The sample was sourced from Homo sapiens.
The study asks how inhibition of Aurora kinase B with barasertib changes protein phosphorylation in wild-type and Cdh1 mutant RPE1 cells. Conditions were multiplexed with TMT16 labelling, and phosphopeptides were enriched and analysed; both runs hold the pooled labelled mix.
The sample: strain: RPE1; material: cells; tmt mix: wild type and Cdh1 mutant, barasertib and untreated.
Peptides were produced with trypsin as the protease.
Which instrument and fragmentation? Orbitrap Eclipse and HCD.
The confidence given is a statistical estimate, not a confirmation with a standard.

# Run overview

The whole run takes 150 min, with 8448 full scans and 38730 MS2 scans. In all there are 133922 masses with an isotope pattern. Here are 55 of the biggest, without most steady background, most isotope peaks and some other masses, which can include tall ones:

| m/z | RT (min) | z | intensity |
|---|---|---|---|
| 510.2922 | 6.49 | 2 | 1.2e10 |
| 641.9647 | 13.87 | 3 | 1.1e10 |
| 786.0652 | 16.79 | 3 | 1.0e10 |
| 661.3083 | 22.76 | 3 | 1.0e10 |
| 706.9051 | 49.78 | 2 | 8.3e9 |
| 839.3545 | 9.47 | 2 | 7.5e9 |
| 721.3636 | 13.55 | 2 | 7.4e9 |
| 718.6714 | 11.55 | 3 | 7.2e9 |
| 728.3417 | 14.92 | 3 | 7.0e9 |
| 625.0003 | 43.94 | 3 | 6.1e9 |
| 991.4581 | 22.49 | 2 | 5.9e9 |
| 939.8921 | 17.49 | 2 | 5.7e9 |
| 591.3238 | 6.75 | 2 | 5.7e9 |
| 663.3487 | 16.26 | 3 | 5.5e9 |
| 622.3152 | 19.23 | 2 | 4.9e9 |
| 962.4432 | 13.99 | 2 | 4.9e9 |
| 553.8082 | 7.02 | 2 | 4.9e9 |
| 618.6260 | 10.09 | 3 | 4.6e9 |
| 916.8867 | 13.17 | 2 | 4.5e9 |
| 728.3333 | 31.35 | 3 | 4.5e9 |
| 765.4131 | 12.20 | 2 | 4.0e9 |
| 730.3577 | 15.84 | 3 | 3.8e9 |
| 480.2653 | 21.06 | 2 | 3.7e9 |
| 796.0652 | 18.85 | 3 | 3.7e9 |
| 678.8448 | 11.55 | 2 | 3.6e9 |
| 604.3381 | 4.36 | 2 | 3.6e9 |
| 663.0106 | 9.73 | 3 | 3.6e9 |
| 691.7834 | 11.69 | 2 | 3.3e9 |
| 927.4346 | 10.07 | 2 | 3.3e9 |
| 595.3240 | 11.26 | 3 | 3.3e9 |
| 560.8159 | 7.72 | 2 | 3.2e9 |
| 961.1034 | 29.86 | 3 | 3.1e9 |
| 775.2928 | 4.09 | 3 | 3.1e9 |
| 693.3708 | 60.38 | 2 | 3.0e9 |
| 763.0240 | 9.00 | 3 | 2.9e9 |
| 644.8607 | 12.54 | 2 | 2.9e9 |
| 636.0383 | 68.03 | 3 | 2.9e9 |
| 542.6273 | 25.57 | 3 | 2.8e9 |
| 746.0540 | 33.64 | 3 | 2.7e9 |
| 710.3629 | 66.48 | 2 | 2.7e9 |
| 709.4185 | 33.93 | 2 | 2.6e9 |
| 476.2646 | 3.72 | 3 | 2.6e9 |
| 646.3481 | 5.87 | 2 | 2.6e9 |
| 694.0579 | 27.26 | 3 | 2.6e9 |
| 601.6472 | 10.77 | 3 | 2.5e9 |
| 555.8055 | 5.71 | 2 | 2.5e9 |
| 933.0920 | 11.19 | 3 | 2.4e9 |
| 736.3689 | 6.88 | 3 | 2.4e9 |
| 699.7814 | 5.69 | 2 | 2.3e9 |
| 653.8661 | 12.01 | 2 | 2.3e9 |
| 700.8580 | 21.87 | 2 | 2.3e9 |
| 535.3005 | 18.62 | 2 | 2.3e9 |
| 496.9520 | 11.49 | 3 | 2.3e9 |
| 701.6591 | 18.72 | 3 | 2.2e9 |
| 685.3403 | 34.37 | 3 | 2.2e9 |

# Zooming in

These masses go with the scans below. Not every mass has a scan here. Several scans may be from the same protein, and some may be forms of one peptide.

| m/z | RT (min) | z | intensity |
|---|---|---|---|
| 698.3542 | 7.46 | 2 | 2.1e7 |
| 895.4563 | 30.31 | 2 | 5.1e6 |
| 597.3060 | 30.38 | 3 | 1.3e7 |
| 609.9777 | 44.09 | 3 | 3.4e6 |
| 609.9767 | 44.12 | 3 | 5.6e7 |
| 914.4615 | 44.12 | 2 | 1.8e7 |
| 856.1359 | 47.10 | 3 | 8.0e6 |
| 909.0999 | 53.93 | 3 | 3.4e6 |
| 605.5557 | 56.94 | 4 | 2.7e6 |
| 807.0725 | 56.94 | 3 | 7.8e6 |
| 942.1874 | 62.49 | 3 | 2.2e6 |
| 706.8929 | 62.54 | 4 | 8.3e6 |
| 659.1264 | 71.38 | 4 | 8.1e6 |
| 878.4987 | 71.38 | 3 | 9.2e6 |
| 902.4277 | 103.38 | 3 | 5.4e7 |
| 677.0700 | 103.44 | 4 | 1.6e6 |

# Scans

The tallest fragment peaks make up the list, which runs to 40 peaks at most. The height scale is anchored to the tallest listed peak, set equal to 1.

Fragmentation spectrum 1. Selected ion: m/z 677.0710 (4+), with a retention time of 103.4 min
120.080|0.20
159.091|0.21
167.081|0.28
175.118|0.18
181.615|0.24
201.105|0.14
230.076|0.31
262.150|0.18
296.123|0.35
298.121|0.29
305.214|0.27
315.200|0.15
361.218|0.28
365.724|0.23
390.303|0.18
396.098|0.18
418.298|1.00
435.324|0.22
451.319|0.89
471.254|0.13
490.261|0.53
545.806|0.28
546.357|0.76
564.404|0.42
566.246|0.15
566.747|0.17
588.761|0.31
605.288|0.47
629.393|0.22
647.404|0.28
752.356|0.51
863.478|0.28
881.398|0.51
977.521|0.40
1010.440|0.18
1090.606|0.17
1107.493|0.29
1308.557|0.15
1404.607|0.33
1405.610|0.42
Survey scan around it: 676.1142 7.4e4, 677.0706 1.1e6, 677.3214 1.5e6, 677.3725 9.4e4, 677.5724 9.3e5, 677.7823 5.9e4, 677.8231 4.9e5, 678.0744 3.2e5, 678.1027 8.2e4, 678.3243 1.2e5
Interpretation: (tmtpro)-LQTTDNLLPMS(ph)PEEFDEVSR 0.99
Source protein: Signal transducer and activator of transcription 1-alpha/beta (STAT1, P42224)
Peak identities: y1 at 175.118, y2 at 262.150, y3 at 361.218, y4 at 490.261, y5 at 605.288, y6 at 752.356, y7 at 881.398, y8 at 1010.440, y9 at 1107.493, b1 at 418.298, b2 at 546.357, b3 at 647.404, b5 at 863.478, b6 at 977.521, b7 at 1090.606, y10-H3PO4++ at 588.761, y12-H3PO4 at 1404.607, b3-H2O at 629.393, a1 at 390.303, int(DN) at 230.076, int(PMS(ph)) at 396.098, imm. F at 120.080, intact tag at 305.214, y12-H3PO4 M+1 at 1405.610

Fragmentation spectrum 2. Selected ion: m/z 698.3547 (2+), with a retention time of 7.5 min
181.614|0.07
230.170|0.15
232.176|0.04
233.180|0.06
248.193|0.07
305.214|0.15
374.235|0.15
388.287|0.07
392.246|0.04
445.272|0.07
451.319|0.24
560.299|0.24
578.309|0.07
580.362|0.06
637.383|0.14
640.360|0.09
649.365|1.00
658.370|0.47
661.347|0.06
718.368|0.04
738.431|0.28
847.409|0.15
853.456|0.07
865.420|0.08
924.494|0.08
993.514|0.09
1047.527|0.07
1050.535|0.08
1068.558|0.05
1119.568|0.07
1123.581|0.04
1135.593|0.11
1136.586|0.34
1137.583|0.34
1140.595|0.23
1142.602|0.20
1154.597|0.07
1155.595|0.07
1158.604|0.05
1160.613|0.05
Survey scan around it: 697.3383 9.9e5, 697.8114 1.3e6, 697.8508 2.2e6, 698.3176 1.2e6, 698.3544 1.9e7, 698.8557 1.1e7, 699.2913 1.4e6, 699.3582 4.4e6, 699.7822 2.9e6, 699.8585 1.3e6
Interpretation: (tmtpro)-S(ph)ADTGEK(tmtpro) 0.99
Source protein: Intermembrane lipid transfer protein VPS13C (VPS13C, Q709C8)
Peak identities: y1 at 451.319, y2 at 580.362, y3 at 637.383, y4 at 738.431, y5 at 853.456, y6 at 924.494, b2-H3PO4 at 445.272, b3-H3PO4 at 560.299, b4-H3PO4 at 661.347, b5-H3PO4 at 718.368, b6-H3PO4 at 847.409, parent-H3PO4++ at 649.365, intact tag at 305.214

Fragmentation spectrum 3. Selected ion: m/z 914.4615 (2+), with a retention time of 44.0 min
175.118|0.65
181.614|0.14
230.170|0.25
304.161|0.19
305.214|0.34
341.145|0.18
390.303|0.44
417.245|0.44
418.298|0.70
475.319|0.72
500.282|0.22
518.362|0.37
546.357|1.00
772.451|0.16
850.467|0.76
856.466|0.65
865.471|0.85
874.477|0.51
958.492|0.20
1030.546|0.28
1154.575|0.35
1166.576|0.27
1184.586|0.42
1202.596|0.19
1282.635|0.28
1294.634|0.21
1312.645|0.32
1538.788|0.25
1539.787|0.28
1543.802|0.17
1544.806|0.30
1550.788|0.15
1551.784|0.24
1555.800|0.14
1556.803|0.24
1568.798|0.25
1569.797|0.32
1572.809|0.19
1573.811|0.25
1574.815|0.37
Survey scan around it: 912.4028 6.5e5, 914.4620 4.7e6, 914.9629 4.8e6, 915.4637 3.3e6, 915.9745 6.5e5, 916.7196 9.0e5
Interpretation: (tmtpro)-LGAPENSGIST(ph)LER 0.90 / (tmtpro)-LGAPENSGIS(ph)TLER 0.05
Source protein: FERM, ARHGEF and pleckstrin domain-containing protein 1 (FARP1, Q9Y4F1)
Peak identities (top candidate): y1 at 175.118, y2 at 304.161, y3 at 417.245, b1 at 418.298, b2 at 475.319, b3 at 546.357, b5 at 772.451, b8 at 1030.546, y4-H3PO4 at 500.282, y9-H3PO4 at 958.492, y11-H3PO4 at 1184.586, y13-H3PO4 at 1312.645, a1 at 390.303, a3 at 518.362, parent-H3PO4++ at 865.471, int(PEN) at 341.145, intact tag at 305.214

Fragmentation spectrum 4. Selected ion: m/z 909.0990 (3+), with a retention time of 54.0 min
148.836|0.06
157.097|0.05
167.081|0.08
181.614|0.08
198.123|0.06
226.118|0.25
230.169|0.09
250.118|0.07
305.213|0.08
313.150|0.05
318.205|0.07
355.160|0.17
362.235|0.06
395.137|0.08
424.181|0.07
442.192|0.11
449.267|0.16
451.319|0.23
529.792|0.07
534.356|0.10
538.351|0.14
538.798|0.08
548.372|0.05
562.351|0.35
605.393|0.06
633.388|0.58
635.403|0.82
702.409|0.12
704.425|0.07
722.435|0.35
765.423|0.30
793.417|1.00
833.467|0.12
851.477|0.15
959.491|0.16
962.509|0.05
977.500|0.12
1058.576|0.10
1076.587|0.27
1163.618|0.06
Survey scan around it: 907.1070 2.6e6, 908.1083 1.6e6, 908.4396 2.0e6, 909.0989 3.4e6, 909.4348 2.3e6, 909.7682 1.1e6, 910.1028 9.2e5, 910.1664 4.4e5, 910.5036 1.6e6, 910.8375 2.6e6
Interpretation: (tmtpro)-GSLAC(cam)PSPT(ph)C(cam)FSPQESPSK(tmtpro) 0.55 / (tmtpro)-GSLAC(cam)PS(ph)PTC(cam)FSPQESPSK(tmtpro) 0.25 / (tmtpro)-GSLAC(cam)PSPTC(cam)FS(ph)PQESPSK(tmtpro) 0.20
Source protein: G protein-regulated inducer of neurite outgrowth 1 (GPRIN1, Q7Z2K8)
Peak identities (top candidate): y1 at 451.319, y2 at 538.351, y3 at 635.403, y3++ at 318.205, y4 at 722.435, y5 at 851.477, y7 at 1076.587, y7++ at 538.798, y8 at 1163.618, b1 at 362.235, b2 at 449.267, b3 at 562.351, b4 at 633.388, b5 at 793.417, b7 at 977.500, y4-H2O at 704.425, y5-H2O at 833.467, y6-NH3 at 962.509, y7-H2O at 1058.576, y7-H2O++ at 529.792, b7-H2O at 959.491, a3 at 534.356, a4 at 605.393, a5 at 765.423, int(PQ-CO) at 198.123, int(PQ) at 226.118, int(SPQ) at 313.150, int(PQE) at 355.160, int(C(cam)FS) at 395.137, int(SPQE) at 442.192, intact tag at 305.213

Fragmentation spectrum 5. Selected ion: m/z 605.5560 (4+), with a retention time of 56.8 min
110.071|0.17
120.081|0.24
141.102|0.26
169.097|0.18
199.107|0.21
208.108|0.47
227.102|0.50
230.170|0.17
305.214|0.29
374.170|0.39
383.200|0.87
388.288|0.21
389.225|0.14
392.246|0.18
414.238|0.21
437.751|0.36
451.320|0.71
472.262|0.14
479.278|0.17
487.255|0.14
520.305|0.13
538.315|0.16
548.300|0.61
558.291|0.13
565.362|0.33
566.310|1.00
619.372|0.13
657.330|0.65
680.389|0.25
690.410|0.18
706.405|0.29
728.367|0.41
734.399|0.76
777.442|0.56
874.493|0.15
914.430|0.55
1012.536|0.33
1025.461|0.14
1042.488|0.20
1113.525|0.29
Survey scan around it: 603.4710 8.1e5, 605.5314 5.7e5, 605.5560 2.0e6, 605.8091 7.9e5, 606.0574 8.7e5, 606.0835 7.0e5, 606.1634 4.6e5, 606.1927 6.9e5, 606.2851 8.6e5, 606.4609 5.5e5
Interpretation: (tmtpro)-SSSPAPEFLASS(ph)PPDNK(tmtpro) 0.95
Source protein: FERM, ARHGEF and pleckstrin domain-containing protein 1 (FARP1, Q9Y4F1)
Peak identities: y1 at 451.320, y2 at 565.362, y3 at 680.389, y4 at 777.442, y4++ at 389.225, y5 at 874.493, y5++ at 437.751, b1 at 392.246, b2 at 479.278, b3 at 566.310, b5 at 734.399, y6-H3PO4++ at 472.262, b3-H2O at 548.300, a3 at 538.315, a5 at 706.405, int(PA-CO) at 141.102, int(PA) at 169.097, int(PE-CO) at 199.107, int(PE) at 227.102, int(PEF) at 374.170, int(PEFL) at 487.255, int(PEFLA) at 558.291, imm. F at 120.081, intact tag at 305.214

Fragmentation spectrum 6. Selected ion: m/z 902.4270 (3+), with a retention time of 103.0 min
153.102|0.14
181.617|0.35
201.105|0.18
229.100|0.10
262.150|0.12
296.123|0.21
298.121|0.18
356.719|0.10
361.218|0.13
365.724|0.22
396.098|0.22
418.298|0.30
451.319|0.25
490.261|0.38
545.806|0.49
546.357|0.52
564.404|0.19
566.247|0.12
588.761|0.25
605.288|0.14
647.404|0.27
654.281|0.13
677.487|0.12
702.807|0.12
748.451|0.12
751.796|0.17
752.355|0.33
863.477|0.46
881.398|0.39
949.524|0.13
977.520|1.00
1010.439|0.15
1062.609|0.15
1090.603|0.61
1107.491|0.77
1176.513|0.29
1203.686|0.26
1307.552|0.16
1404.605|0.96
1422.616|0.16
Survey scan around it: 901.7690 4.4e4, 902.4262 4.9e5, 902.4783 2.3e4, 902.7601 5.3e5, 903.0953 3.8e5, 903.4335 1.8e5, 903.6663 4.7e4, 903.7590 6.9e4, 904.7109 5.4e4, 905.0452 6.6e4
The same neutral mass as scan 1, at another charge and at about the same time. The peaks in common include that scan's y2, y3, y4, y5, y6, y7, y8 and y9.
Interpretation: (tmtpro)-LQTTDNLLPMS(ph)PEEFDEVSR 0.99
Source protein: Signal transducer and activator of transcription 1-alpha/beta (STAT1, P42224)
Peak identities: y2 at 262.150, y3 at 361.218, y4 at 490.261, y5 at 605.288, y6 at 752.355, y7 at 881.398, y8 at 1010.439, y9 at 1107.491, y12++ at 751.796, b1 at 418.298, b2 at 546.357, b3 at 647.404, b4 at 748.451, b5 at 863.477, b6 at 977.520, b7 at 1090.603, b8 at 1203.686, y10-H3PO4 at 1176.513, y10-H3PO4++ at 588.761, y11-H3PO4 at 1307.552, y11-H3PO4++ at 654.281, y12-H3PO4 at 1404.605, y12-H3PO4++ at 702.807, a6 at 949.524, a7 at 1062.609, int(PM-CO) at 201.105, int(PM) at 229.100, int(PMS(ph)) at 396.098

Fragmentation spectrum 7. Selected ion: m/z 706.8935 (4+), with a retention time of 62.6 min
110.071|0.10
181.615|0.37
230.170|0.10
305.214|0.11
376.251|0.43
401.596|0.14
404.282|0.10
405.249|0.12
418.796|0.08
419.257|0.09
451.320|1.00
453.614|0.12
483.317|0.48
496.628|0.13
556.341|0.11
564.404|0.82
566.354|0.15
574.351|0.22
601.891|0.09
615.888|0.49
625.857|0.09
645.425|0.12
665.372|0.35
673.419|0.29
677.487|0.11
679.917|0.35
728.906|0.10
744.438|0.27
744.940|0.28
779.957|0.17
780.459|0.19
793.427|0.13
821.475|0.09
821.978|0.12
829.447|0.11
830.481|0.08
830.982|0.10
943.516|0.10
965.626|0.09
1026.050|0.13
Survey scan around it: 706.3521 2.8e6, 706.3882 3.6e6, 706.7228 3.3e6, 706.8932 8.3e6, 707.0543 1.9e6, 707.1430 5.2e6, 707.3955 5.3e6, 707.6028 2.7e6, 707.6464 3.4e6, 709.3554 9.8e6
Interpretation: (tmtpro)-VK(tmtpro)EPS(ph)VQEATSTSDILK(tmtpro) 0.99
Source protein: Serine/arginine repetitive matrix protein 1 (SRRM1, Q8IYB3)
Peak identities: y1 at 451.320, y2 at 564.404, y3 at 677.487, b1 at 404.282, b2++ at 418.796, b3 at 965.626, b3++ at 483.317, b7++ at 728.906, b8++ at 793.427, b5-H3PO4++ at 566.354, b6-H3PO4++ at 615.888, b7-H3PO4++ at 679.917, b8-H3PO4++ at 744.438, b9-H3PO4++ at 779.957, b10-H3PO4++ at 830.481, intact tag at 305.214, b8-H3PO4++ M+1 at 744.940, b9-H3PO4++ M+1 at 780.459, b10-H3PO4++ M+1 at 830.982

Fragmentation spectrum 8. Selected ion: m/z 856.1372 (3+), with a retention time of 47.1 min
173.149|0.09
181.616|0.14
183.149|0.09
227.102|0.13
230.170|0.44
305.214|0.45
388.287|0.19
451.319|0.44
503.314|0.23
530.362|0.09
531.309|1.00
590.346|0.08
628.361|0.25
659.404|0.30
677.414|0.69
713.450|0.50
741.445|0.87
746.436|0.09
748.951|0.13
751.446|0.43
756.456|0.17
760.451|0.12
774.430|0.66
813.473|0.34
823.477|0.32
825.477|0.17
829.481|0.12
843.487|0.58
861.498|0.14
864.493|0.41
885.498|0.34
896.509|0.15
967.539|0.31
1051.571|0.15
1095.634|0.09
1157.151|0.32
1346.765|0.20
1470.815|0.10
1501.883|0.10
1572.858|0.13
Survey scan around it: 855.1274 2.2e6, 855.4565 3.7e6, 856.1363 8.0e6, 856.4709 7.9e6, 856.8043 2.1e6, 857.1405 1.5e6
Interpretation: (tmtpro)-PEPIPEPK(tmtpro)EPS(ph)PEK(tmtpro) 0.99
Source protein: Serine/arginine repetitive matrix protein 1 (SRRM1, Q8IYB3)
Peak identities: y1 at 451.319, y3 at 677.414, b2 at 531.309, b3 at 628.361, b4 at 741.445, b6 at 967.539, b8++ at 748.951, b9++ at 813.473, y3-H2O at 659.404, y4-H3PO4 at 746.436, y5-H3PO4 at 843.487, y8-H3PO4 at 1501.883, y8-H3PO4++ at 751.446, y10-H3PO4++ at 864.493, b11-H3PO4++ at 896.509, a2 at 503.314, a4 at 713.450, parent-H3PO4+++ at 823.477, int(EP) at 227.102, int(PK(tmtpro)) at 530.362, int(PEPK(tmtpro)) at 756.456, int(PEPK(tmtpro)E) at 885.498, intact tag at 305.214

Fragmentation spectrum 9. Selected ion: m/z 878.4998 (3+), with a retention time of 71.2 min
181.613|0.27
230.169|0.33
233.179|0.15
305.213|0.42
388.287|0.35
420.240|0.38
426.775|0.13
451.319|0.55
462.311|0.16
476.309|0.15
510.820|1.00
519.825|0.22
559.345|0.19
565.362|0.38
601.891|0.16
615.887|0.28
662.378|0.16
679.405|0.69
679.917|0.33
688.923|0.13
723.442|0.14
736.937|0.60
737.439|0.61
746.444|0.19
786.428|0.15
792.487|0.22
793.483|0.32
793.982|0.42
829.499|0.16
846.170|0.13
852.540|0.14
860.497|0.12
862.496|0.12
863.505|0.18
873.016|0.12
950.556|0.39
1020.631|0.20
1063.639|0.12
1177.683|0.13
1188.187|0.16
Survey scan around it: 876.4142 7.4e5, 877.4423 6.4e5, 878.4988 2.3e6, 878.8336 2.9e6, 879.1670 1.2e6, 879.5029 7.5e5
Interpretation: (tmtpro)-DK(tmtpro)VS(ph)PLQNLASINNK(tmtpro) 0.99
Source protein: Histone-lysine N-methyltransferase MECOM (MECOM, Q03112)
Peak identities: y1 at 451.319, y2 at 565.362, y3 at 679.405, y4 at 792.487, y6 at 950.556, y7 at 1063.639, y8 at 1177.683, b1 at 420.240, b2 at 852.540, b2++ at 426.775, b3++ at 476.309, y3-NH3 at 662.378, y5-NH3 at 862.496, b4-H3PO4 at 1020.631, b4-H3PO4++ at 510.820, b5-H3PO4++ at 559.345, b6-H3PO4++ at 615.887, b7-H3PO4++ at 679.917, b8-H3PO4++ at 736.937, b9-H3PO4++ at 793.483, intact tag at 305.213, b8-H3PO4++ M+1 at 737.439, b9-H3PO4++ M+1 at 793.982

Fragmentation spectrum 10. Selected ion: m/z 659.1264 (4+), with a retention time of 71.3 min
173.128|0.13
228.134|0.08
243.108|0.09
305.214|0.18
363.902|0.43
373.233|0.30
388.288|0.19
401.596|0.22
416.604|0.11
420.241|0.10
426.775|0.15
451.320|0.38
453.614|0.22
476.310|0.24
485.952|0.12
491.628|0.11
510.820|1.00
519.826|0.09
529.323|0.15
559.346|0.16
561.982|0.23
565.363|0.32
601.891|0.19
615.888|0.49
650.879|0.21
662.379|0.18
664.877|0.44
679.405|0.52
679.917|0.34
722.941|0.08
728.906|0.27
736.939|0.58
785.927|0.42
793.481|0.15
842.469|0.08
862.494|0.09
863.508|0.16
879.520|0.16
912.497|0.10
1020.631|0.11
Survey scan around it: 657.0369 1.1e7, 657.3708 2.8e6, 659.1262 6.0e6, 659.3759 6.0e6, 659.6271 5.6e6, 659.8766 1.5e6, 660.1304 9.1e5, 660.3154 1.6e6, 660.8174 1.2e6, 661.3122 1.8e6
Same neutral mass as scan 9, at another charge and at about the same time. Shared peaks include that scan's b1, b2++, b3++, y1, y2 and y3.
Interpretation: (tmtpro)-DK(tmtpro)VS(ph)PLQNLASINNK(tmtpro) 0.99
Source protein: Histone-lysine N-methyltransferase MECOM (MECOM, Q03112)
Peak identities: y1 at 451.320, y2 at 565.363, y3 at 679.405, y5 at 879.520, b1 at 420.241, b2++ at 426.775, b3++ at 476.310, b6++ at 664.877, b7++ at 728.906, b8++ at 785.927, b9++ at 842.469, y3-NH3 at 662.379, y5-NH3 at 862.494, b4-H3PO4 at 1020.631, b4-H3PO4++ at 510.820, b5-H3PO4++ at 559.346, b6-H3PO4++ at 615.888, b7-H3PO4++ at 679.917, b8-H3PO4++ at 736.939, b9-H3PO4++ at 793.481, b11-H2O++ at 912.497, int(NL) at 228.134, int(QN) at 243.108, intact tag at 305.214

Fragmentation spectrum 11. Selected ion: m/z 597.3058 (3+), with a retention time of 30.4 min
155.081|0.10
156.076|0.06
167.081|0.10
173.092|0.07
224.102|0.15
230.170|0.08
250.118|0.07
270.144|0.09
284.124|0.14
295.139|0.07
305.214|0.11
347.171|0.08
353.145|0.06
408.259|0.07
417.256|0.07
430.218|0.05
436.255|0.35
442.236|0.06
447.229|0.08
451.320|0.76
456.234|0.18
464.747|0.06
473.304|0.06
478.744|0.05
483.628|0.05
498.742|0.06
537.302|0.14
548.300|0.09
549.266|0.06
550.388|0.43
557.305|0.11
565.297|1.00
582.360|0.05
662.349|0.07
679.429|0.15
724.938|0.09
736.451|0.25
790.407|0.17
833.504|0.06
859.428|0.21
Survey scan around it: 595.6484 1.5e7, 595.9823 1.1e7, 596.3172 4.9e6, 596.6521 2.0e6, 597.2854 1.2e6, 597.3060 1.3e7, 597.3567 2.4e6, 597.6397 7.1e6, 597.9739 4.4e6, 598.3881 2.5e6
Interpretation: (tmtpro)-MEPQS(ph)PGEVK(tmtpro) 0.99
Source protein: Histone-lysine N-methyltransferase MECOM (MECOM, Q03112)
Peak identities: y1 at 451.320, y2 at 550.388, y3 at 679.429, y4 at 736.451, y5 at 833.504, y5++ at 417.256, b1 at 436.255, b2 at 565.297, b3 at 662.349, b4 at 790.407, b5-H3PO4 at 859.428, a1 at 408.259, a2 at 537.302, int(PG) at 155.081, int(PGE) at 284.124, intact tag at 305.214

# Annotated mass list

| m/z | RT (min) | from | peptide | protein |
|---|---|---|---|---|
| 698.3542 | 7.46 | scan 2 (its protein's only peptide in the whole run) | (tmtpro)-S(ph)ADTGEK(tmtpro) | VPS13C (rests on one peptide) |
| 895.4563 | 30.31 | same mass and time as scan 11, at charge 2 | (tmtpro)-MEPQS(ph)PGEVK(tmtpro) | MECOM |
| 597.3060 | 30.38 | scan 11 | (tmtpro)-MEPQS(ph)PGEVK(tmtpro) | MECOM |
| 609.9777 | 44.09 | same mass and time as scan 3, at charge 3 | (tmtpro)-LGAPENSGIST(ph)LER (site uncertain) | FARP1 |
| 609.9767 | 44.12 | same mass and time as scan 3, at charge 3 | (tmtpro)-LGAPENSGIST(ph)LER (site uncertain) | FARP1 |
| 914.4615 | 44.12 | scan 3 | (tmtpro)-LGAPENSGIST(ph)LER (site uncertain) | FARP1 |
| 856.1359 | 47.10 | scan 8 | (tmtpro)-PEPIPEPK(tmtpro)EPS(ph)PEK(tmtpro) | SRRM1 |
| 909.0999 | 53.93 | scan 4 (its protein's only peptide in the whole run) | (tmtpro)-GSLAC(cam)PSPT(ph)C(cam)FSPQESPSK(tmtpro) (site uncertain) | GPRIN1 (rests on one peptide) |
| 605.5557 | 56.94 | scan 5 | (tmtpro)-SSSPAPEFLASS(ph)PPDNK(tmtpro) | FARP1 |
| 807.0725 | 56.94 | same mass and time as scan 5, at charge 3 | (tmtpro)-SSSPAPEFLASS(ph)PPDNK(tmtpro) | FARP1 |
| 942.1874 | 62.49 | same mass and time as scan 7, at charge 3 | (tmtpro)-VK(tmtpro)EPS(ph)VQEATSTSDILK(tmtpro) | SRRM1 |
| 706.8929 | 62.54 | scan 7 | (tmtpro)-VK(tmtpro)EPS(ph)VQEATSTSDILK(tmtpro) | SRRM1 |
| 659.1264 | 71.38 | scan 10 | (tmtpro)-DK(tmtpro)VS(ph)PLQNLASINNK(tmtpro) | MECOM |
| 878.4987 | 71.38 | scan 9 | (tmtpro)-DK(tmtpro)VS(ph)PLQNLASINNK(tmtpro) | MECOM |
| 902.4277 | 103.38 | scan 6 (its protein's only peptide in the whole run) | (tmtpro)-LQTTDNLLPMS(ph)PEEFDEVSR | STAT1 (rests on one peptide) |
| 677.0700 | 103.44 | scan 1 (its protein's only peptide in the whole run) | (tmtpro)-LQTTDNLLPMS(ph)PEEFDEVSR | STAT1 (rests on one peptide) |

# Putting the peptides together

- Scans 3 and 5: 2 peptides of FERM, ARHGEF and pleckstrin domain-containing protein 1 (FARP1, Q9Y4F1). These scans cover residues 14-27 and 861-877 of its 1045 residues.
- Scans 7 and 8: 2 peptides of Serine/arginine repetitive matrix protein 1 (SRRM1, Q8IYB3). These scans cover residues 230-246 and 250-263 of its 904 residues.
- Scans 9, 10 and 11: 2 peptides of Histone-lysine N-methyltransferase MECOM (MECOM, Q03112). These scans cover residues 621-635 and 722-731 of its 1230 residues.